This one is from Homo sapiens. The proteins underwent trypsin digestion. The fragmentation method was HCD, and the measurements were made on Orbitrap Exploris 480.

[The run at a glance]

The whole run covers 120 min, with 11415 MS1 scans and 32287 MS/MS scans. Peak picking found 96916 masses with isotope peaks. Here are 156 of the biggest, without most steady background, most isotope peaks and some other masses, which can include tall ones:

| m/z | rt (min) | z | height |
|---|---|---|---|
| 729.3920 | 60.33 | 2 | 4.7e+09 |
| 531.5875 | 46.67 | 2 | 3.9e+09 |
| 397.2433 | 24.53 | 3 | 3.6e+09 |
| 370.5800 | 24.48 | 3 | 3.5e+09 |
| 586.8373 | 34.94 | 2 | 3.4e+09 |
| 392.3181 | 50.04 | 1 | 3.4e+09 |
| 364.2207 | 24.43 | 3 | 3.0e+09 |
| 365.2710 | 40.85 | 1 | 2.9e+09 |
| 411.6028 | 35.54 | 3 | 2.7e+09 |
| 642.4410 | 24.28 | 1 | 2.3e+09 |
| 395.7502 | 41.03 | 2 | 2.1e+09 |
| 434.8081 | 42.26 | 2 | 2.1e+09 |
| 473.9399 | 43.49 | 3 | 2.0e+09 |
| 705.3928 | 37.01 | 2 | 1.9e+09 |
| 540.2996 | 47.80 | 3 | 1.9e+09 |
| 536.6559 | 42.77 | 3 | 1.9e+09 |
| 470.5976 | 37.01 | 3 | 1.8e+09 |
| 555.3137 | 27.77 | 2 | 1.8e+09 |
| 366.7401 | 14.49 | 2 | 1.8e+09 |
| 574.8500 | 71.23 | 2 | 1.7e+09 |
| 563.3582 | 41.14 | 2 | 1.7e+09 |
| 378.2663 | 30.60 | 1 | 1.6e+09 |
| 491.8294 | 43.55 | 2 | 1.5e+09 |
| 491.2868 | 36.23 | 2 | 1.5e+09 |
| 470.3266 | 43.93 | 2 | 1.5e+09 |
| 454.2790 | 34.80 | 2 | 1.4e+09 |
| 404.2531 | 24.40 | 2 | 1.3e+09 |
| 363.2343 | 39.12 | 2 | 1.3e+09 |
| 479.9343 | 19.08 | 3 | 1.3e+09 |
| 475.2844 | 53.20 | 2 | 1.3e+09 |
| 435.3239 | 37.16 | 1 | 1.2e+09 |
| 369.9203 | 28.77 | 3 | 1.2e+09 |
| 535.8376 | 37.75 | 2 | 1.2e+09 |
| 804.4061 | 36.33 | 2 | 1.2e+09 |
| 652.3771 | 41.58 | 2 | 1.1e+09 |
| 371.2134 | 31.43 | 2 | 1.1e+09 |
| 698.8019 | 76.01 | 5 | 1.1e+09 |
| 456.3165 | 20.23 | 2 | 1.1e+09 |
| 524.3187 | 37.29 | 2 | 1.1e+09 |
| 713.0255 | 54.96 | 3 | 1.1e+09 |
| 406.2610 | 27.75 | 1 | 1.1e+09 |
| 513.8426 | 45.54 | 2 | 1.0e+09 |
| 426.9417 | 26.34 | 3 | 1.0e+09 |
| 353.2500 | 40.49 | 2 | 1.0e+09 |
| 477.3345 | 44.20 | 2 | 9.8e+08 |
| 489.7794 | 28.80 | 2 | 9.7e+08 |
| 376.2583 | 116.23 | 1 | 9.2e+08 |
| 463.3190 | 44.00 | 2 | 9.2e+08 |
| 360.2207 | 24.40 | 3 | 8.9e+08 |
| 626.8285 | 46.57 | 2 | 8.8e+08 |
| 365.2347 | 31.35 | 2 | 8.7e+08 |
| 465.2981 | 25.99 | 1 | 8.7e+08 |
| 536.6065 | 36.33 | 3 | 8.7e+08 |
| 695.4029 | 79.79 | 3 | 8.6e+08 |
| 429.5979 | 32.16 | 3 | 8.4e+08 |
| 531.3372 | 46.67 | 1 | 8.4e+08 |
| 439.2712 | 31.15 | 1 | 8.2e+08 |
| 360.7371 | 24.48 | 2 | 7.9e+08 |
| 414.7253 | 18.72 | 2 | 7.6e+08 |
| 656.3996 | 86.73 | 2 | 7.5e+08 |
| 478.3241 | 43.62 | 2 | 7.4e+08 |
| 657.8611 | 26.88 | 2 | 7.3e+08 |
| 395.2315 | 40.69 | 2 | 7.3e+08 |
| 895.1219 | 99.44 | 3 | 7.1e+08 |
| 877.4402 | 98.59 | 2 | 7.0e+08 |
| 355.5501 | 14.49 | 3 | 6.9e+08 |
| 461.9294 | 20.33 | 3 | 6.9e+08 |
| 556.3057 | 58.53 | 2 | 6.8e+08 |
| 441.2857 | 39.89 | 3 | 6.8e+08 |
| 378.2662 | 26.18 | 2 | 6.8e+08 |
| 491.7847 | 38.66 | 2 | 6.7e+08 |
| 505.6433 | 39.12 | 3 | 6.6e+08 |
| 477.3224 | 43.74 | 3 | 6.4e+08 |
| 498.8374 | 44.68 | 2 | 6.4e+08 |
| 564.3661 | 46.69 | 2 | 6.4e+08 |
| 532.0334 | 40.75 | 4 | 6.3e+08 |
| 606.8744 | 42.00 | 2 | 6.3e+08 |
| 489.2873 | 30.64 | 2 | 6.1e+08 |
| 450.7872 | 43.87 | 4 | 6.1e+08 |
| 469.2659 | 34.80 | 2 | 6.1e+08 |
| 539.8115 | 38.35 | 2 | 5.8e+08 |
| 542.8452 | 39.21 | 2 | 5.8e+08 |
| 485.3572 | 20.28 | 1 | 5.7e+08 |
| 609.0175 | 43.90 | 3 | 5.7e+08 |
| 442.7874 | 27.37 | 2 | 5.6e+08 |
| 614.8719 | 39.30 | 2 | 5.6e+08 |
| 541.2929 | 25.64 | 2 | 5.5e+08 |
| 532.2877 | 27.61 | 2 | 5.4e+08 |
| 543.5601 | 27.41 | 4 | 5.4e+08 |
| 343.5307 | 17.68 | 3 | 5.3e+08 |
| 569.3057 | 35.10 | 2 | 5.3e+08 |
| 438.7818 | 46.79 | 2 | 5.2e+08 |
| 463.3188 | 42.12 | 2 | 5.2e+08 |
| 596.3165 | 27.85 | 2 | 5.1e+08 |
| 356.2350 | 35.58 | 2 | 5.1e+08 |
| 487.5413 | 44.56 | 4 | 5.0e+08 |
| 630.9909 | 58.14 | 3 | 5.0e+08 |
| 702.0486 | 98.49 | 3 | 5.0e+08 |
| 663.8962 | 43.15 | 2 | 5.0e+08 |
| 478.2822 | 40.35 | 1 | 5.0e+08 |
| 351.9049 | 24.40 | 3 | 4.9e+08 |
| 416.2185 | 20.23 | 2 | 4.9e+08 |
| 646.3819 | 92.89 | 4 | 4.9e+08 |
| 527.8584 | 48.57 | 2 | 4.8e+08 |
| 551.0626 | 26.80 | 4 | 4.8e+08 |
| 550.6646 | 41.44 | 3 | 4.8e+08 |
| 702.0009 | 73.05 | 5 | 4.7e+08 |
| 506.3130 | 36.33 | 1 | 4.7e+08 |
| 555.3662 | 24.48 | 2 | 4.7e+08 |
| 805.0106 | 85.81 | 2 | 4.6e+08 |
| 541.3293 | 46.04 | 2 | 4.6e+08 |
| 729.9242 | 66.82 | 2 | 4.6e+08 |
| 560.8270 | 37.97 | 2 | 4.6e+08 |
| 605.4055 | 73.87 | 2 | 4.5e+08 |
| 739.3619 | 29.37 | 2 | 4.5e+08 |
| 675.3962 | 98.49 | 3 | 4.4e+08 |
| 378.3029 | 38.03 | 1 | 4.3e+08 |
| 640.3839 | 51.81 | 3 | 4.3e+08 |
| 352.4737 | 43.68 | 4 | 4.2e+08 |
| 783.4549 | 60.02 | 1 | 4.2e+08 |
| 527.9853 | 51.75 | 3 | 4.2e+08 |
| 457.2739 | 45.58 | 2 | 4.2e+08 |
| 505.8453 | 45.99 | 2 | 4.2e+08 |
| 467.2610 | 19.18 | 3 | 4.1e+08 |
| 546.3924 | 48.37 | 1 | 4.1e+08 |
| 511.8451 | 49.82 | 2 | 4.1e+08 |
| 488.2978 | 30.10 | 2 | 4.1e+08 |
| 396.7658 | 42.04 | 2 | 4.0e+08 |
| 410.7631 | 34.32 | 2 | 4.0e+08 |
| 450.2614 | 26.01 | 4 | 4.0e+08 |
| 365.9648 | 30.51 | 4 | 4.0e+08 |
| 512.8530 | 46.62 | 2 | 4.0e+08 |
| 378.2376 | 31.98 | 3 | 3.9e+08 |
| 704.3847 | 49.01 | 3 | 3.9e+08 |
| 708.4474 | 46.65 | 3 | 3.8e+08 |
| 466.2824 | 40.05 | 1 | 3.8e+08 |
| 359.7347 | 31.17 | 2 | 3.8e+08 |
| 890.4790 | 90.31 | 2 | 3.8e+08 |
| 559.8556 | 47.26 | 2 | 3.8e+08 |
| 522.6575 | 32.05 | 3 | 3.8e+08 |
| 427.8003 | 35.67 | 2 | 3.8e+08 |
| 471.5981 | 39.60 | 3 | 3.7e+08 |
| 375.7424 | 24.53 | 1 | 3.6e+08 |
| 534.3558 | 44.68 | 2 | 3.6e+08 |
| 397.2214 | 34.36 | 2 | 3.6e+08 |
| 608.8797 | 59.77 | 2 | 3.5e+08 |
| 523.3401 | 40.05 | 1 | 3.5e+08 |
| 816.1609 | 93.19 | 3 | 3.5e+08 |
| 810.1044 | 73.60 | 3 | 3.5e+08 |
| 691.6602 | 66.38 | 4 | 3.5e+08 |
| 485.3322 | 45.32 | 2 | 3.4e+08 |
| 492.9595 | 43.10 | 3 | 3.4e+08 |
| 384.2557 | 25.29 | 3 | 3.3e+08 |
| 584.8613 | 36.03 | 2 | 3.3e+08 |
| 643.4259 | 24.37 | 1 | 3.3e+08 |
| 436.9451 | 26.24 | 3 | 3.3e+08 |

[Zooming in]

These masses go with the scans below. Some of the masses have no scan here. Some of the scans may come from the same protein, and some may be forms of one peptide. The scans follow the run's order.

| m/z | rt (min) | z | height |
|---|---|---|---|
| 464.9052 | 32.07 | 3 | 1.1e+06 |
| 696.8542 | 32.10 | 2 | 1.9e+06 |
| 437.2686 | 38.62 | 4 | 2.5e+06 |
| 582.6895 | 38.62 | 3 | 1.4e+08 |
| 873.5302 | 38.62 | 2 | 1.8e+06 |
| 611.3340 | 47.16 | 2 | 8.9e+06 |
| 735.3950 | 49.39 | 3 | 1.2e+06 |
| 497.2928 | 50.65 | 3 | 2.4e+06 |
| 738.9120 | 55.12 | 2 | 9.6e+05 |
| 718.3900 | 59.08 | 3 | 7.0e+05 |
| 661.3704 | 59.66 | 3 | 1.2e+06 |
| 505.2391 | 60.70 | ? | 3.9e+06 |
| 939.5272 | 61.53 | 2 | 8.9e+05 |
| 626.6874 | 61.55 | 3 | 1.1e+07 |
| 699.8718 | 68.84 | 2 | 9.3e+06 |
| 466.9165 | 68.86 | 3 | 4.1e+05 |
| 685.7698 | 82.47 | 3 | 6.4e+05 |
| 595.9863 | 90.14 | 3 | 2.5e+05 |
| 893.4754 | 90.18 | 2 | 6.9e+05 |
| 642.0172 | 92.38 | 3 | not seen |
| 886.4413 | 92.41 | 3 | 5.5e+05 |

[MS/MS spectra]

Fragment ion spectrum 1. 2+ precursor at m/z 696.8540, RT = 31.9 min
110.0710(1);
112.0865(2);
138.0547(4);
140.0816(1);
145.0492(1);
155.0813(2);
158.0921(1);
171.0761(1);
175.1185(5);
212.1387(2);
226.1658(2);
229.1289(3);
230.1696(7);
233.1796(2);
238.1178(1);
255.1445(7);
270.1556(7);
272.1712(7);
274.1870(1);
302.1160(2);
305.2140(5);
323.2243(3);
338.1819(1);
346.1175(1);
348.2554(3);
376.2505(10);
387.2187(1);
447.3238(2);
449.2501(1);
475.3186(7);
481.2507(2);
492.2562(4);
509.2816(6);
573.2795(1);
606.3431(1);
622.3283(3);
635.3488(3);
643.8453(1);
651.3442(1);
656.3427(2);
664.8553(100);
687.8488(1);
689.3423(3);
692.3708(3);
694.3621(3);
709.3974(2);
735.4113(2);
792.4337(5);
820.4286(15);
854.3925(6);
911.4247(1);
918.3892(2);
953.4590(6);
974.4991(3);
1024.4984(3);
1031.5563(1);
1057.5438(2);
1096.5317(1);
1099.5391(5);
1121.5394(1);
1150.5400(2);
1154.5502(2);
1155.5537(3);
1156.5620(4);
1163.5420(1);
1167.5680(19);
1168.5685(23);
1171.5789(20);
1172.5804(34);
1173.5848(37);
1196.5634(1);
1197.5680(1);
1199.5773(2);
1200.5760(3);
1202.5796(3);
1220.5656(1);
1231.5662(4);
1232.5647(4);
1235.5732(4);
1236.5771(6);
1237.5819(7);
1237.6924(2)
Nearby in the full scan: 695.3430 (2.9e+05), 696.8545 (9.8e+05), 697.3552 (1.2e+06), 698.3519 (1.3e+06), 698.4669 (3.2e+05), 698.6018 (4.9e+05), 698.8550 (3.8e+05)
Interpretation: [TMTpro]-AVC[Carbamidomethyl]GQPGM[Oxidation]PR
Estimated probability: 99%
Ions assigned: 175.1185 y1, 272.1712 y2, 573.2795 y5, 918.3892 y8, 376.2505 b1, 475.3186 b2, 635.3488 b3, 692.3708 b4, 820.4286 b5, 974.4991 b7, 1121.5394 b8, 158.0921 y1-17, 255.1445 y2-17, 509.2816 y5-64, 694.3621 y7-64, 854.3925 y8-64, 953.4590 y9-64, 1057.5438 b8-64, 1200.5760 b9-18, 348.2554 a1, 447.3238 a2, 792.4337 a5, 664.8553 parent-64(2+), 687.8488 parent-18(2+), 112.0865 imm. R-17, 305.2140 tag ion

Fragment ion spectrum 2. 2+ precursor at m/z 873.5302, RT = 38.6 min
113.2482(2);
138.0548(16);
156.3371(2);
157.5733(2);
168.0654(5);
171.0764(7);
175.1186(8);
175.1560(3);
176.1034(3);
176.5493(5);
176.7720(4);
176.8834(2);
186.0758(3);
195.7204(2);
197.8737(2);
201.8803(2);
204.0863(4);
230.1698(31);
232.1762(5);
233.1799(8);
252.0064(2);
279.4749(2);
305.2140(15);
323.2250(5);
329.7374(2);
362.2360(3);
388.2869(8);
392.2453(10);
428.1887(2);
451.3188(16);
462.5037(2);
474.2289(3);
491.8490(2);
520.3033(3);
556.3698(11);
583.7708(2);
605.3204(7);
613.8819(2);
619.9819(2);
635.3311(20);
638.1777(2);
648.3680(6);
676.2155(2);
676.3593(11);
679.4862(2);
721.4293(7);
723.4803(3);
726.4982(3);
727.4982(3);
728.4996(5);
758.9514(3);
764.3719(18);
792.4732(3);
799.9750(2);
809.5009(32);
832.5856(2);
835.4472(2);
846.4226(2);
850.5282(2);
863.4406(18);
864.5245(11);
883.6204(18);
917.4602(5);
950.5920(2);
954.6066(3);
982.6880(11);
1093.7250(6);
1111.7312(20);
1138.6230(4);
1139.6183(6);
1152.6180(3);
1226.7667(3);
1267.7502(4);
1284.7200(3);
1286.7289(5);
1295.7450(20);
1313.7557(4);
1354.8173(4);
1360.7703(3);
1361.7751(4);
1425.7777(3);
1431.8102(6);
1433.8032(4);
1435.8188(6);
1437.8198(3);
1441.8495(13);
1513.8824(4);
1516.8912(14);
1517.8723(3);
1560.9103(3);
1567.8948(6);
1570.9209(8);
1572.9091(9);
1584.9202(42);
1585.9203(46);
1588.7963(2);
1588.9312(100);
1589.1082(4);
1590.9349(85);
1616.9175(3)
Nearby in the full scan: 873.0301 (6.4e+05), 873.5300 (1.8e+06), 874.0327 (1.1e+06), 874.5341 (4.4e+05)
Interpretation: [TMTpro]-SQDEVK[TMTpro]K[TMTpro]
Estimated probability: 98%
Ions assigned: 451.3188 y1, 883.6204 y2, 982.6880 y3, 1111.7312 y4, 556.3698 y4(2+), 1226.7667 y5, 613.8819 y5(2+), 1354.8173 y6, 392.2453 b1, 520.3033 b2, 635.3311 b3, 764.3719 b4, 863.4406 b5, 1295.7450 b6, 648.3680 b6(2+), 1093.7250 y4-18, 846.4226 b5-17, 835.4472 a5, 1267.7502 a6, 864.5245 parent-18(2+), 305.2140 tag ion

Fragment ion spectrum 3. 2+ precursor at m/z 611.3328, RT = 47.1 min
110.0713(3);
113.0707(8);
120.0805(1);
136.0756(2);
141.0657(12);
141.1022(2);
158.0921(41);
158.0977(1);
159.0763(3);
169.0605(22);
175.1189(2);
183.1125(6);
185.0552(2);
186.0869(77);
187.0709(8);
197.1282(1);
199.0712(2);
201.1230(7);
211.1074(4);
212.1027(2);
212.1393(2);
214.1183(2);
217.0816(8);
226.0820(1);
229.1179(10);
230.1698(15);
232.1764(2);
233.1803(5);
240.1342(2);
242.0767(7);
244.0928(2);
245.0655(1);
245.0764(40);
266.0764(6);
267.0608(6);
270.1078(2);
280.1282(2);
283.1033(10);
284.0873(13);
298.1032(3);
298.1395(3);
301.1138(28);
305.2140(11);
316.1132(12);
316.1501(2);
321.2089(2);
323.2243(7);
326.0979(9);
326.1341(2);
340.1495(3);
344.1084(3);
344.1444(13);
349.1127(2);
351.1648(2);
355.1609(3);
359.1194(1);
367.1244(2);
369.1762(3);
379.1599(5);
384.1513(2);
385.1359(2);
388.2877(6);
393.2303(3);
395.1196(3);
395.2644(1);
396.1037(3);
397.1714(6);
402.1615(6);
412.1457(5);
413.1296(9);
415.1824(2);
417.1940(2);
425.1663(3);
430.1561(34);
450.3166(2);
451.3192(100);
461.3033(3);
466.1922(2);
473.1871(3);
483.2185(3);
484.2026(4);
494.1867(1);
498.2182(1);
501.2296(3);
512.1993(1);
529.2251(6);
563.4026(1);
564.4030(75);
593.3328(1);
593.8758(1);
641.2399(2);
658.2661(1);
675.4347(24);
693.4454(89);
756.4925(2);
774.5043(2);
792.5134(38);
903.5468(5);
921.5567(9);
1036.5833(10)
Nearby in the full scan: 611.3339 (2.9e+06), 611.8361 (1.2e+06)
Interpretation: NADEVELK[TMTpro]
Estimated probability: 99%
Ions assigned: 451.3192 y1, 564.4030 y2, 693.4454 y3, 792.5134 y4, 921.5567 y5, 1036.5833 y6, 186.0869 b2, 301.1138 b3, 430.1561 b4, 529.2251 b5, 658.2661 b6, 675.4347 y3-18, 774.5043 y4-18, 903.5468 y5-18, 169.0605 b2-17, 283.1033 b3-18, 284.0873 b3-17, 412.1457 b4-18, 413.1296 b4-17, 512.1993 b5-17, 641.2399 b6-17, 158.0921 a2, 402.1615 a4, 501.2296 a5, 159.0763 internal AD-28, 187.0709 internal AD, 201.1230 internal EV-28, 211.1074 internal EV-18, 217.0816 internal DE-28, 229.1179 internal EV, 245.0764 internal DE, 298.1032 internal ADE-18, 316.1132 internal ADE, 326.1341 internal DEV-18, 344.1444 internal DEV, 415.1824 internal ADEV, 473.1871 internal DEVE, 305.2140 tag ion

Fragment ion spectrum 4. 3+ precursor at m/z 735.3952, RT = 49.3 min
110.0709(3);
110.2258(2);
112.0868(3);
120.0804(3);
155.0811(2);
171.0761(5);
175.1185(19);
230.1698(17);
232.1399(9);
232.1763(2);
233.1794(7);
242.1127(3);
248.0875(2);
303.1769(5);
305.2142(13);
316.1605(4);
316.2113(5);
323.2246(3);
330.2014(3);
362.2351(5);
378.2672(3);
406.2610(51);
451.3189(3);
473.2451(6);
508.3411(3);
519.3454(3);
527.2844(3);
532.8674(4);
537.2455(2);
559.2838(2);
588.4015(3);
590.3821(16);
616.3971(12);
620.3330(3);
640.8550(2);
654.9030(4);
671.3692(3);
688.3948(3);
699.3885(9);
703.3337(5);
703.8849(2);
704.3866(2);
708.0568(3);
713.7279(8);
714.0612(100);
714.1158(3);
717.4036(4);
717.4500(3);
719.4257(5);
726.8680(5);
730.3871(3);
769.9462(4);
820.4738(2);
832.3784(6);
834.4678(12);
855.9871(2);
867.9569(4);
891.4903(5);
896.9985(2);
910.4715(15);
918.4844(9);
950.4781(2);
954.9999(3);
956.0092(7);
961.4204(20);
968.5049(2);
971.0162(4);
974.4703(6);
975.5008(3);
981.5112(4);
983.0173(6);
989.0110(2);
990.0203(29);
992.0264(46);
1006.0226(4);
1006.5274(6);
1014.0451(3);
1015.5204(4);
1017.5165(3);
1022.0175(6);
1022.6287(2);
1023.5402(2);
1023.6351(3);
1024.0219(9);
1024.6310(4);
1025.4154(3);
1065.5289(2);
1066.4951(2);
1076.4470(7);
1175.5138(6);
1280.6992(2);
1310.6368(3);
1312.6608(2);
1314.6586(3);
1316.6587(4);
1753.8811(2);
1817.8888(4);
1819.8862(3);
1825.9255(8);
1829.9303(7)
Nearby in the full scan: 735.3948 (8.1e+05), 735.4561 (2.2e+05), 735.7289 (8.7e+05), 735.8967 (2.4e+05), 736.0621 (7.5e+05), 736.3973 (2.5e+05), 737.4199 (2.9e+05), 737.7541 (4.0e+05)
Interpretation: no peptide assigned

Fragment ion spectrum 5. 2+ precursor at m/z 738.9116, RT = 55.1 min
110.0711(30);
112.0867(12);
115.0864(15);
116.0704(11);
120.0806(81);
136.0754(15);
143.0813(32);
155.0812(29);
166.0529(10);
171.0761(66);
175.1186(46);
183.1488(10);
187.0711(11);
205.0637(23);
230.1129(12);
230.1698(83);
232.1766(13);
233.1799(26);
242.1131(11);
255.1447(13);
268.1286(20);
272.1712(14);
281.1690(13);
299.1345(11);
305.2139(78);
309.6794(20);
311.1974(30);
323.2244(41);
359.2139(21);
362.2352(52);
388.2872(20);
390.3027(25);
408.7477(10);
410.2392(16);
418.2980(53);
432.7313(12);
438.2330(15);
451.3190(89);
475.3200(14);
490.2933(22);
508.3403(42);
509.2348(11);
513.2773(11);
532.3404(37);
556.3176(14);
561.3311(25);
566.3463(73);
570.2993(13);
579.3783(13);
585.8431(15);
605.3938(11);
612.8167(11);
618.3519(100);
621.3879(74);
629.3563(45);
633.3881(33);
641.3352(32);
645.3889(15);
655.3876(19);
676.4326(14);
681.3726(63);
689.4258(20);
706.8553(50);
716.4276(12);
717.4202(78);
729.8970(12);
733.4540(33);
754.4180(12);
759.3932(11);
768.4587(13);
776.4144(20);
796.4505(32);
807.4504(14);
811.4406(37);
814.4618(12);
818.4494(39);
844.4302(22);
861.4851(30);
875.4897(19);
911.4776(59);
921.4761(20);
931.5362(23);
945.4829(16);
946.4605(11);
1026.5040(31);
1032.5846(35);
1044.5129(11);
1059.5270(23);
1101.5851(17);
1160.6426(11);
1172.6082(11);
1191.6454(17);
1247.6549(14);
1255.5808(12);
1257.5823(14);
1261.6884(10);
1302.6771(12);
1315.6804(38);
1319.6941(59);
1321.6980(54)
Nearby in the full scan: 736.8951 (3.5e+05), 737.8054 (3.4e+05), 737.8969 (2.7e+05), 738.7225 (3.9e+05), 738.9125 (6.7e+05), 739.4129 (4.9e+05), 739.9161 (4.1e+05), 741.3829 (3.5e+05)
Interpretation: [TMTpro]-LNTYN[Deamidated]DK[TMTpro]
Estimated probability: 99%
Ions assigned: 451.3190 y1, 566.3463 y2, 681.3726 y3, 844.4302 y4, 945.4829 y5, 1059.5270 y6, 418.2980 b1, 532.3404 b2, 633.3881 b3, 796.4505 b4, 911.4776 b5, 1026.5040 b6, 390.3027 a1, 605.3938 a3, 768.4587 a4, 136.0754 imm. Y, 305.2139 tag ion

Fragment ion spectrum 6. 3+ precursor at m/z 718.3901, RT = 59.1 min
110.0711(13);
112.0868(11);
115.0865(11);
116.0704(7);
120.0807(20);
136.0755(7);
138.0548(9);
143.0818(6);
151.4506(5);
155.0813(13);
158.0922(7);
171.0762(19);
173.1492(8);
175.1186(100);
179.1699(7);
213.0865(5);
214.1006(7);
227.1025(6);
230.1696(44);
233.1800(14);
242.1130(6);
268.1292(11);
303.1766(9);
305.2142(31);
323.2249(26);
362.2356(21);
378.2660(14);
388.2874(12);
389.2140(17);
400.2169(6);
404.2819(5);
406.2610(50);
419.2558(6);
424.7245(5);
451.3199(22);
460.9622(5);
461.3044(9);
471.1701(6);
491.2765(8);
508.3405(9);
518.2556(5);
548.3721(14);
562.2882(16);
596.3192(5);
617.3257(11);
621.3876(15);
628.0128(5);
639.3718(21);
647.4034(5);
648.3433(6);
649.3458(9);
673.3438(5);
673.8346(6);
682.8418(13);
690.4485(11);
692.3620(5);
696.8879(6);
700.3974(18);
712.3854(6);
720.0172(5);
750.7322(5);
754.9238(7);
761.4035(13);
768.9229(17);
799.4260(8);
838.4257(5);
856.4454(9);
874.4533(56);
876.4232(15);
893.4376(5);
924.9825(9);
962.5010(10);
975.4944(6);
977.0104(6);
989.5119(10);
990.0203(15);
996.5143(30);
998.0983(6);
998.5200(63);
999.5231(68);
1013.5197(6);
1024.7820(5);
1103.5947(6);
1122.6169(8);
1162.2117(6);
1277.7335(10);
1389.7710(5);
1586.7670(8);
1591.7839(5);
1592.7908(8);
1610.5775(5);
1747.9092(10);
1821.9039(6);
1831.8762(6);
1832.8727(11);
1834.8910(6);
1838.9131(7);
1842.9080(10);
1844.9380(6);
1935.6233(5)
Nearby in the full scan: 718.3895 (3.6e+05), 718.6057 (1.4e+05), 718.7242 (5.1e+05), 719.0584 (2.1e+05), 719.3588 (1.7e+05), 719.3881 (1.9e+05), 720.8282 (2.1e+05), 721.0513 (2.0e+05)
Interpretation: [TMTpro]-TPEEDVK[TMTpro]EVEVDR
Estimated probability: 99%
Ions assigned: 175.1186 y1, 389.2140 y3, 518.2556 y4, 617.3257 y5, 1277.7335 y8, 639.3718 y8(2+), 696.8879 y9(2+), 1747.9092 y12, 874.4533 y12(2+), 406.2610 b1, 761.4035 b4, 876.4232 b5, 975.4944 b6, 768.9229 b8(2+), 990.0203 b12(2+), 158.0922 y1-17, 378.2660 a1, 712.3854 parent-18(3+), 471.1701 internal PEED, 647.4034 internal DVK[TMTpro], 112.0868 imm. R-17, 305.2142 tag ion

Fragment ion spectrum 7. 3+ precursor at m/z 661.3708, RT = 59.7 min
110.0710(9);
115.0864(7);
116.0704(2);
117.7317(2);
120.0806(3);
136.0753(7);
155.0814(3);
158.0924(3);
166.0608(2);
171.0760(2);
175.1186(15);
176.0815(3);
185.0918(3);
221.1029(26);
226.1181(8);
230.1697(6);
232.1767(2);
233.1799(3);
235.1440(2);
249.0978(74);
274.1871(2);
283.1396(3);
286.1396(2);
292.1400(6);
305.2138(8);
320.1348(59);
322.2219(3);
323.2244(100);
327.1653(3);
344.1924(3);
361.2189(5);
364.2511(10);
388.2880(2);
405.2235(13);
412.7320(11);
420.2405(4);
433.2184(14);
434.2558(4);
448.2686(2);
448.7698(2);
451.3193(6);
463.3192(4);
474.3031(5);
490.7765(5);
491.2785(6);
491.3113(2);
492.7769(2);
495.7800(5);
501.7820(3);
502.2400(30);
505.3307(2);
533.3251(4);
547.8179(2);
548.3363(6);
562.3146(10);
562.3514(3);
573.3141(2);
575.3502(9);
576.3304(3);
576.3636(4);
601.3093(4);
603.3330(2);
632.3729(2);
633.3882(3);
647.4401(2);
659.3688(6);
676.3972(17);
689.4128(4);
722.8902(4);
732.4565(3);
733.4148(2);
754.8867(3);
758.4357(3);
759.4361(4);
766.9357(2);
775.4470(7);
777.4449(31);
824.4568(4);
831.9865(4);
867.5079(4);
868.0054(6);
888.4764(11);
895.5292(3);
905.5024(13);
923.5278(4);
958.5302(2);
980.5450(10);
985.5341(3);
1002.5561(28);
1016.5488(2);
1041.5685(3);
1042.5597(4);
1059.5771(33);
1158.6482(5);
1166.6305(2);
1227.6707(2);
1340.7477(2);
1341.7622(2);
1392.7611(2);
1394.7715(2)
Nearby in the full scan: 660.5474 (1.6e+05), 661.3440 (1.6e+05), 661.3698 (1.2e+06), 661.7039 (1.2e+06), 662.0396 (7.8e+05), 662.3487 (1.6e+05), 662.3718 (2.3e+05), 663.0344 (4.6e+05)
Interpretation: [TMTpro]-Q[Ammonia-loss]HALSVGPQTTTLSVR
Estimated probability: 70%
Competing matches: another sequence or form (30%)
Ions assigned: 175.1186 y1, 274.1871 y2, 361.2189 y3, 474.3031 y4, 575.3502 y5, 676.3972 y6, 777.4449 y7, 905.5024 y8, 1002.5561 y9, 501.7820 y9(2+), 1059.5771 y10, 1158.6482 y11, 824.4568 b5, 412.7320 b5(2+), 923.5278 b6, 980.5450 b7, 490.7765 b7(2+), 603.3330 b9(2+), 158.0924 y1-17, 344.1924 y3-17, 659.3688 y6-17, 759.4361 y7-18, 888.4764 y8-17, 985.5341 y9-17, 492.7769 y9-18(2+), 1041.5685 y10-18, 1042.5597 y10-17, 1227.6707 y12-18, 1340.7477 y13-18, 895.5292 a6, 283.1396 internal GPQ, 327.1653 internal PQT, 110.0710 imm. H, 305.2138 tag ion, 491.2785 b7(2+) isotope, 1341.7622 y13-18 isotope

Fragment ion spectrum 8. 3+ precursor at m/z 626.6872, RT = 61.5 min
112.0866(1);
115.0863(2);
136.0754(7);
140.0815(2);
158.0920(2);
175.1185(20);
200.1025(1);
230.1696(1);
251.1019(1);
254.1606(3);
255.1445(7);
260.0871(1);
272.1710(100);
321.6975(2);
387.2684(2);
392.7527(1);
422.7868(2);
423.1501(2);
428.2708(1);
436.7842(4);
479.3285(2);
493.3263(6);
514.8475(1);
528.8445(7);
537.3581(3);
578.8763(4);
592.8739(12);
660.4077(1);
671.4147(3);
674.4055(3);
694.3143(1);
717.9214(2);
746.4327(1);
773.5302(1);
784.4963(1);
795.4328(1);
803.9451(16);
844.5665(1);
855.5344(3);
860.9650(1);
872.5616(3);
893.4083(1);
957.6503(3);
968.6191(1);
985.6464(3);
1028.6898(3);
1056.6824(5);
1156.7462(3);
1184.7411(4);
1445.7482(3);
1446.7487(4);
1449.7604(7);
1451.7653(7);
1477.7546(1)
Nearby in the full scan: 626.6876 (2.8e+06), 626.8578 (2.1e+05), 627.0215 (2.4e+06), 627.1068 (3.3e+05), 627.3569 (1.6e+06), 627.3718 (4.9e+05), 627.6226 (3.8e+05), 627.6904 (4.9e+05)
Interpretation: [TMTpro]-RVQIALAQYSGDPR
Estimated probability: 99%
Ions assigned: 175.1185 y1, 272.1710 y2, 694.3143 y6, 893.4083 y8, 872.5616 b5, 436.7842 b5(2+), 985.6464 b6, 493.3263 b6(2+), 1056.6824 b7, 528.8445 b7(2+), 1184.7411 b8, 592.8739 b8(2+), 674.4055 b9(2+), 717.9214 b10(2+), 746.4327 b11(2+), 803.9451 b12(2+), 158.0920 y1-17, 254.1606 y2-18, 255.1445 y2-17, 671.4147 b3-17, 784.4963 b4-17, 392.7527 b4-17(2+), 855.5344 b5-17, 428.2708 b5-17(2+), 968.6191 b6-17, 795.4328 b12-17(2+), 844.5665 a5, 957.6503 a6, 1028.6898 a7, 1156.7462 a8, 200.1025 internal AQ, 251.1019 internal YS, 260.0871 internal SGD, 423.1501 internal YSGD, 112.0866 imm. R-17, 136.0754 imm. Y

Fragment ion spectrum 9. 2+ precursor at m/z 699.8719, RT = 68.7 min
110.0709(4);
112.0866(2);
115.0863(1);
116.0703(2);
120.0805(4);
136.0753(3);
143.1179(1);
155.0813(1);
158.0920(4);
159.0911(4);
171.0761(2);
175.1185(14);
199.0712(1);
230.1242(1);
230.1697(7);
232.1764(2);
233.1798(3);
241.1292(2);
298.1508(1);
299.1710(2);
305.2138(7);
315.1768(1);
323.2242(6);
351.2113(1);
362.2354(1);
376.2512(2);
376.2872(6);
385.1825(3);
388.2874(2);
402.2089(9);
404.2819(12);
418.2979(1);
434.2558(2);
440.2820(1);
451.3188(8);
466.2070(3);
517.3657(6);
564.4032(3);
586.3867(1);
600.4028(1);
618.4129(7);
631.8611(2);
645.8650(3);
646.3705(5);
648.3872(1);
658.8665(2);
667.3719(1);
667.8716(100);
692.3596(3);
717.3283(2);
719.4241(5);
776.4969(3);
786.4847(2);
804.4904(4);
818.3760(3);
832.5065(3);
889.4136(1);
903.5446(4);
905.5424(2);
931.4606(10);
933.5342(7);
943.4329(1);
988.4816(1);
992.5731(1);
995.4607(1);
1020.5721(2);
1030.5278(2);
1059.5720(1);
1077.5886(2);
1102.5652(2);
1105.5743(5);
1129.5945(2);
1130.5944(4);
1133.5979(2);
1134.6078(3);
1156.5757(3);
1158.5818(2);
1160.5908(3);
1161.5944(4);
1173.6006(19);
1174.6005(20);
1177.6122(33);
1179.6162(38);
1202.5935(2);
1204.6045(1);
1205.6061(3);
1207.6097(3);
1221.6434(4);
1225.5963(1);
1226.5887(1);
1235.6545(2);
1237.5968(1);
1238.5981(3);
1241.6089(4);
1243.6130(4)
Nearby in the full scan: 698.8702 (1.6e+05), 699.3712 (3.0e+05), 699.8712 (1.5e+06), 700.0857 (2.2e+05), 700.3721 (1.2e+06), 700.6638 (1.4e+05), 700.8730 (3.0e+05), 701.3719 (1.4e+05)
Interpretation: [TMTpro]-VLTWESGM[Oxidation]R
Estimated probability: 99%
Ions assigned: 175.1185 y1, 466.2070 y4, 995.4607 y8, 404.2819 b1, 517.3657 b2, 618.4129 b3, 804.4904 b4, 933.5342 b5, 1020.5721 b6, 1077.5886 b7, 158.0920 y1-17, 315.1768 y3-64, 402.2089 y4-64, 717.3283 y6-64, 818.3760 y7-64, 931.4606 y8-64, 600.4028 b3-18, 786.4847 b4-18, 1059.5720 b7-18, 376.2872 a1, 776.4969 a4, 905.5424 a5, 992.5731 a6, 667.8716 parent-64(2+), 112.0866 imm. R-17, 159.0911 imm. W, 305.2138 tag ion

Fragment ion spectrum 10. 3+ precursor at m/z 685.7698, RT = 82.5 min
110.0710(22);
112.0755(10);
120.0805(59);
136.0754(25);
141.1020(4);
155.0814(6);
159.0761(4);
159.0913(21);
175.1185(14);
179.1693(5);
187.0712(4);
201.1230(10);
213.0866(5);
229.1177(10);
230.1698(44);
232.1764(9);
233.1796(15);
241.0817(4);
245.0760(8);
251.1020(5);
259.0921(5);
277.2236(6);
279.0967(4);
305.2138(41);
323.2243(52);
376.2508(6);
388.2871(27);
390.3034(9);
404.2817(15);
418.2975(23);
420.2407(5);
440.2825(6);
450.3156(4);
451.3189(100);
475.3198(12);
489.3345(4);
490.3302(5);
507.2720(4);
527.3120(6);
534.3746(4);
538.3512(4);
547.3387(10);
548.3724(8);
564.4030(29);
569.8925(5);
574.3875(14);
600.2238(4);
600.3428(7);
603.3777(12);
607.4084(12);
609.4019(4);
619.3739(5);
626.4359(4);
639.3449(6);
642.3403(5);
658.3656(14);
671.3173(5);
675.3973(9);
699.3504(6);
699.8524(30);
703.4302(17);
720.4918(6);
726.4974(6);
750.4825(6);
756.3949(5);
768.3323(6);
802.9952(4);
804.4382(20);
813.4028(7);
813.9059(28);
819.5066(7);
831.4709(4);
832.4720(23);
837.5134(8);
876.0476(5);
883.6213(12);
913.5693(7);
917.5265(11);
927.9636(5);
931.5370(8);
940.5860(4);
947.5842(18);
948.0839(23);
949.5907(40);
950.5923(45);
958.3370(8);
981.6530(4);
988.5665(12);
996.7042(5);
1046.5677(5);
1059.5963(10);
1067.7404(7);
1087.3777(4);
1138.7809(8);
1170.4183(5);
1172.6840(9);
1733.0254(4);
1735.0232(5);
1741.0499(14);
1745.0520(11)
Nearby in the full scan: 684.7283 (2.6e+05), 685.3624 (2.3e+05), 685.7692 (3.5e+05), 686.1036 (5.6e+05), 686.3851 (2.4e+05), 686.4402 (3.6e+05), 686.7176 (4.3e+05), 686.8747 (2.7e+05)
Interpretation: [TMTpro]-IEQELAAIK[TMTpro]K[TMTpro]
Estimated probability: 99%
Ions assigned: 451.3189 y1, 883.6213 y2, 996.7042 y3, 1067.7404 y4, 534.3746 y4(2+), 1138.7809 y5, 569.8925 y5(2+), 626.4359 y6(2+), 819.5066 y9(2+), 418.2975 b1, 547.3387 b2, 675.3973 b3, 804.4382 b4, 917.5265 b5, 988.5665 b6, 1059.5963 b7, 1172.6840 b8, 802.9952 b9(2+), 658.3656 b3-17, 390.3034 a1, 305.2138 tag ion

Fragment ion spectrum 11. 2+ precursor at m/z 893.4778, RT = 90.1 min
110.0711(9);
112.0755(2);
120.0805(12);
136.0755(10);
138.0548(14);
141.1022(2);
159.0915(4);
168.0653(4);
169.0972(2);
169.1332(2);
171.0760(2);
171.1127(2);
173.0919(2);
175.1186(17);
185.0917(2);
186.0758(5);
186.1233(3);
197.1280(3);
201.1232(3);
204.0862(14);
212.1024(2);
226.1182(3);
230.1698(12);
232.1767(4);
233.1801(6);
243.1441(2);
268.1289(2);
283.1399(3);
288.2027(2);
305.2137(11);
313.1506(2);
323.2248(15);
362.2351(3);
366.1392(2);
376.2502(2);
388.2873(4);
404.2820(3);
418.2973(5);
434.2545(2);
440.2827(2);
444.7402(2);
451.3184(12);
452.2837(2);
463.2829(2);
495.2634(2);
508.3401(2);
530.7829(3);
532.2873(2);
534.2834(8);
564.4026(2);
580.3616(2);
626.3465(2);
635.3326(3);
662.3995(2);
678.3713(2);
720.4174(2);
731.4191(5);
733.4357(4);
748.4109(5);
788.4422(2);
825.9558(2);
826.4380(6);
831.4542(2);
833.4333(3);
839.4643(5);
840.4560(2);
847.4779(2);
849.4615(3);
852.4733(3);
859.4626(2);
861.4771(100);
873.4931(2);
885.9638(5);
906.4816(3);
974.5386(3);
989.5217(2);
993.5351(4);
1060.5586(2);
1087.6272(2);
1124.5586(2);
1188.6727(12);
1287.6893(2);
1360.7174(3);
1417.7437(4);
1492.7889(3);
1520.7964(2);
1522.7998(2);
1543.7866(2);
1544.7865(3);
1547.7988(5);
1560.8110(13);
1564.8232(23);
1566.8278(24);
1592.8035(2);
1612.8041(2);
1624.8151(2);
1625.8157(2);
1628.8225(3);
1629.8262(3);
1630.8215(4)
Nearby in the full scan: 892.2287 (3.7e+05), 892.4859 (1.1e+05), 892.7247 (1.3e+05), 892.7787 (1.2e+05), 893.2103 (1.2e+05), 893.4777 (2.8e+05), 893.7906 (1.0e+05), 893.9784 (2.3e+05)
Interpretation: [TMTpro]-GGN[Deamidated]TLTGM[Oxidation]ALNFIR
Estimated probability: 85%
Competing matches: another sequence or form (15%)
Ions assigned: 175.1186 y1, 288.2027 y2, 662.3995 y5, 733.4357 y6, 362.2351 b1, 534.2834 b3, 635.3326 b4, 748.4109 b5, 849.4615 b6, 906.4816 b7, 1124.5586 b9, 532.2873 y4-17, 873.4931 y8-64, 974.5386 y9-64, 1087.6272 y10-64, 1188.6727 y11-64, 1360.7174 y13-64, 831.4542 b6-18, 989.5217 b8-64, 1060.5586 b9-64, 1287.6893 b11-64, 720.4174 a5, 861.4771 parent-64(2+), 120.0805 imm. F, 305.2137 tag ion

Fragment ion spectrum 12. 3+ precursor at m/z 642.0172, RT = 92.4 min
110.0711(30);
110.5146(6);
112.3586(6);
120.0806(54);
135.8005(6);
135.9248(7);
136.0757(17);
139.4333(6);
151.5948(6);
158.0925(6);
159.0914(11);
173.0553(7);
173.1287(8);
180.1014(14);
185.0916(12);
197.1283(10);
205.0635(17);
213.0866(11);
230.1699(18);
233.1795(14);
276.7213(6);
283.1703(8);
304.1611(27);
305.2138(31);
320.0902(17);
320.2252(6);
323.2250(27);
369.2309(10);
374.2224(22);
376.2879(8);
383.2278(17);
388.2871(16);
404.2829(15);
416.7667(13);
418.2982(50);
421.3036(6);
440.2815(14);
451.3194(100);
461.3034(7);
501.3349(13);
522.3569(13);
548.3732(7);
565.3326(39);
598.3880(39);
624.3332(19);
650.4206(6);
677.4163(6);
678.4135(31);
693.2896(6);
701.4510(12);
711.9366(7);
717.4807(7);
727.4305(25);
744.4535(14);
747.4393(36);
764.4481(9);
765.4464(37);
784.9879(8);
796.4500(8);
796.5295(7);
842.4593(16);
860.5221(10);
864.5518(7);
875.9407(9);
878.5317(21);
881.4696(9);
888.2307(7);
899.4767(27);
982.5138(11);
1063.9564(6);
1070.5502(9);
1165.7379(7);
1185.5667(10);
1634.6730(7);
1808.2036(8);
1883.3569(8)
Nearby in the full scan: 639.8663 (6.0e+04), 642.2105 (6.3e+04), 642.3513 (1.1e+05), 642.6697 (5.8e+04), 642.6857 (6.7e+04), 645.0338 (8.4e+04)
Interpretation: [TMTpro]-LM[Oxidation]LSLM[Oxidation]GDEFK[TMTpro]
Estimated probability: 99%
Ions assigned: 451.3194 y1, 598.3880 y2, 727.4305 y3, 842.4593 y4, 899.4767 y5, 418.2982 b1, 565.3326 b2, 678.4135 b3, 765.4464 b4, 878.5317 b5, 881.4696 y5-18, 982.5138 y6-64, 501.3349 b2-64, 701.4510 b4-64, 747.4393 b4-18, 860.5221 b5-18, 650.4206 a3, 173.0553 internal GD, 205.0635 internal M[Oxidation]G, 320.0902 internal M[Oxidation]GD, 120.0806 imm. F, 305.2138 tag ion

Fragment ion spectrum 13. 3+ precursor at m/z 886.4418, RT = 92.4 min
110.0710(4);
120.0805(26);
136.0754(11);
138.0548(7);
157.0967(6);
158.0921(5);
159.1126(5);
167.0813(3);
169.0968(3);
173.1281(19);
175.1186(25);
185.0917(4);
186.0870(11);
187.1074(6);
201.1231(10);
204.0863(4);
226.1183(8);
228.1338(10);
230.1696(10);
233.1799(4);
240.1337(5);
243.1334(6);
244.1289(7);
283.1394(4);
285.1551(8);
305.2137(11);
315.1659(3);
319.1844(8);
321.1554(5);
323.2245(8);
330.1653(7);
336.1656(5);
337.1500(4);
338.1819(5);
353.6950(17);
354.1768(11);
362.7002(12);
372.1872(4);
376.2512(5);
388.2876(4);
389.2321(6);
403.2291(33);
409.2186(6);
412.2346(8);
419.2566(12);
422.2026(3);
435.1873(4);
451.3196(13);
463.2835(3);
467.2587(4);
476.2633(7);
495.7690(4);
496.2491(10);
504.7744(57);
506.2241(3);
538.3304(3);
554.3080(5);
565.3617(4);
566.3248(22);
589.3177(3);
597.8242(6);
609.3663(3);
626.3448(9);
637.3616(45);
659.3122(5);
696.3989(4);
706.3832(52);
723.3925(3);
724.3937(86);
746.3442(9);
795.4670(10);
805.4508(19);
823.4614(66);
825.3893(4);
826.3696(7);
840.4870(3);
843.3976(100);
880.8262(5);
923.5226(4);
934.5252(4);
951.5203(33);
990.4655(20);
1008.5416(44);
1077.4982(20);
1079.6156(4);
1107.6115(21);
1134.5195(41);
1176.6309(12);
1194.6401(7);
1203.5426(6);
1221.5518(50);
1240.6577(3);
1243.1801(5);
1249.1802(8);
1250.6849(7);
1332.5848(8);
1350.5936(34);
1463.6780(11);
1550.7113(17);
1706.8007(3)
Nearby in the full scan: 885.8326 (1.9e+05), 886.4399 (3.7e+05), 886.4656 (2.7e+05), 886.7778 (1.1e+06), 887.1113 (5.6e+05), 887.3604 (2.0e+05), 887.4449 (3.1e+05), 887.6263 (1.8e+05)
Interpretation: [TMTpro]-NFASVQGVSLESGSFPSYSAYR
Estimated probability: 99%
Ions assigned: 175.1186 y1, 338.1819 y2, 409.2186 y3, 496.2491 y4, 659.3122 y5, 746.3442 y6, 843.3976 y7, 422.2026 y7(2+), 990.4655 y8, 1077.4982 y9, 1134.5195 y10, 1221.5518 y11, 1350.5936 y12, 1463.6780 y13, 1550.7113 y14, 825.3893 y15(2+), 1706.8007 y16, 419.2566 b1, 566.3248 b2, 637.3616 b3, 724.3937 b4, 823.4614 b5, 951.5203 b6, 1008.5416 b7, 1107.6115 b8, 1194.6401 b9, 158.0921 y1-17, 321.1554 y2-17, 826.3696 y7-17, 1203.5426 y11-18, 1332.5848 y12-18, 706.3832 b4-18, 805.4508 b5-18, 1176.6309 b9-18, 538.3304 a2, 609.3663 a3, 696.3989 a4, 795.4670 a5, 923.5226 a6, 1079.6156 a8, 157.0967 internal GV, 159.1126 internal SV-28, 167.0813 internal PS-18, 169.0968 internal SV-18, 173.1281 internal SL-28, 185.0917 internal PS, 186.0870 internal QG, 187.1074 internal SV, 201.1231 internal SL, 226.1183 internal GVS-18, 228.1338 internal VQ, 243.1334 internal LE, 244.1289 internal GVS, 285.1551 internal VQG, 315.1659 internal SVQ, 330.1653 internal SLE, 372.1872 internal SVQG, 435.1873 internal PSYS, 506.2241 internal PSYSA, 120.0805 imm. F, 136.0754 imm. Y, 305.2137 tag ion

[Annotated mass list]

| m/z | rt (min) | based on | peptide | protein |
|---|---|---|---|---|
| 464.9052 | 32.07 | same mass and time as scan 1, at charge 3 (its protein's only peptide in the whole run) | [TMTpro]-AVC[Carbamidomethyl]GQPGM[Oxidation]PR | CHST14 (rests on one peptide) |
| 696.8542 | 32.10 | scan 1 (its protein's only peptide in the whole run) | [TMTpro]-AVC[Carbamidomethyl]GQPGM[Oxidation]PR | CHST14 (rests on one peptide) |
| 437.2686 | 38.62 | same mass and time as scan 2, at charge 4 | [TMTpro]-SQDEVK[TMTpro]K[TMTpro] | COL12A1 |
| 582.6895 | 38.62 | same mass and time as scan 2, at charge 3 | [TMTpro]-SQDEVK[TMTpro]K[TMTpro] | COL12A1 |
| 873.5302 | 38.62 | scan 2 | [TMTpro]-SQDEVK[TMTpro]K[TMTpro] | COL12A1 |
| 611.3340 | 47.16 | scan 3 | NADEVELK[TMTpro] | COL12A1 |
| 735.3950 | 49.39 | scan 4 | unlabelled | - |
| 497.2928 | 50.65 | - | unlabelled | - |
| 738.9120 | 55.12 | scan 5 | [TMTpro]-LNTYN[Deamidated]DK[TMTpro] | COL12A1 |
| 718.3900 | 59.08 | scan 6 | [TMTpro]-TPEEDVK[TMTpro]EVEVDR | COL12A1 |
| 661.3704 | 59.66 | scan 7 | [TMTpro]-Q[Ammonia-loss]HALSVGPQTTTLSVR (uncertain) | COL12A1, if the peptide is right |
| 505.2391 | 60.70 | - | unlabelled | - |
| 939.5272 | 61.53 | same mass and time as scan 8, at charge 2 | [TMTpro]-RVQIALAQYSGDPR | COL12A1 |
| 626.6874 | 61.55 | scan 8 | [TMTpro]-RVQIALAQYSGDPR | COL12A1 |
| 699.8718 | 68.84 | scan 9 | [TMTpro]-VLTWESGM[Oxidation]R | COL12A1 |
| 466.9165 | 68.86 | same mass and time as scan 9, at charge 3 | [TMTpro]-VLTWESGM[Oxidation]R | COL12A1 |
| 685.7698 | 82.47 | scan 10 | [TMTpro]-IEQELAAIK[TMTpro]K[TMTpro] | COL12A1 |
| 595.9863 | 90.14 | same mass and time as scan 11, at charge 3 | [TMTpro]-GGN[Deamidated]TLTGM[Oxidation]ALNFIR | COL12A1 |
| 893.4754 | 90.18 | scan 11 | [TMTpro]-GGN[Deamidated]TLTGM[Oxidation]ALNFIR | COL12A1 |
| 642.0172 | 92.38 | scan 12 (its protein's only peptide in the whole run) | [TMTpro]-LM[Oxidation]LSLM[Oxidation]GDEFK[TMTpro] | CETP (rests on one peptide) |
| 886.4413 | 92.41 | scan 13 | [TMTpro]-NFASVQGVSLESGSFPSYSAYR | COL12A1 |

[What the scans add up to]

- Scans 2, 3, 5, 6, 8, 9, 10, 11 and 13: 9 peptides of Collagen alpha-1(XII) chain (COL12A1, Q99715). These scans cover residues 620-629, 1235-1248, 1273-1286, 1337-1344, 1602-1614, 2378-2384, 2414-2422, 2437-2443 and 2533-2554 of its 3063 residues. Scan 7 may belong here too.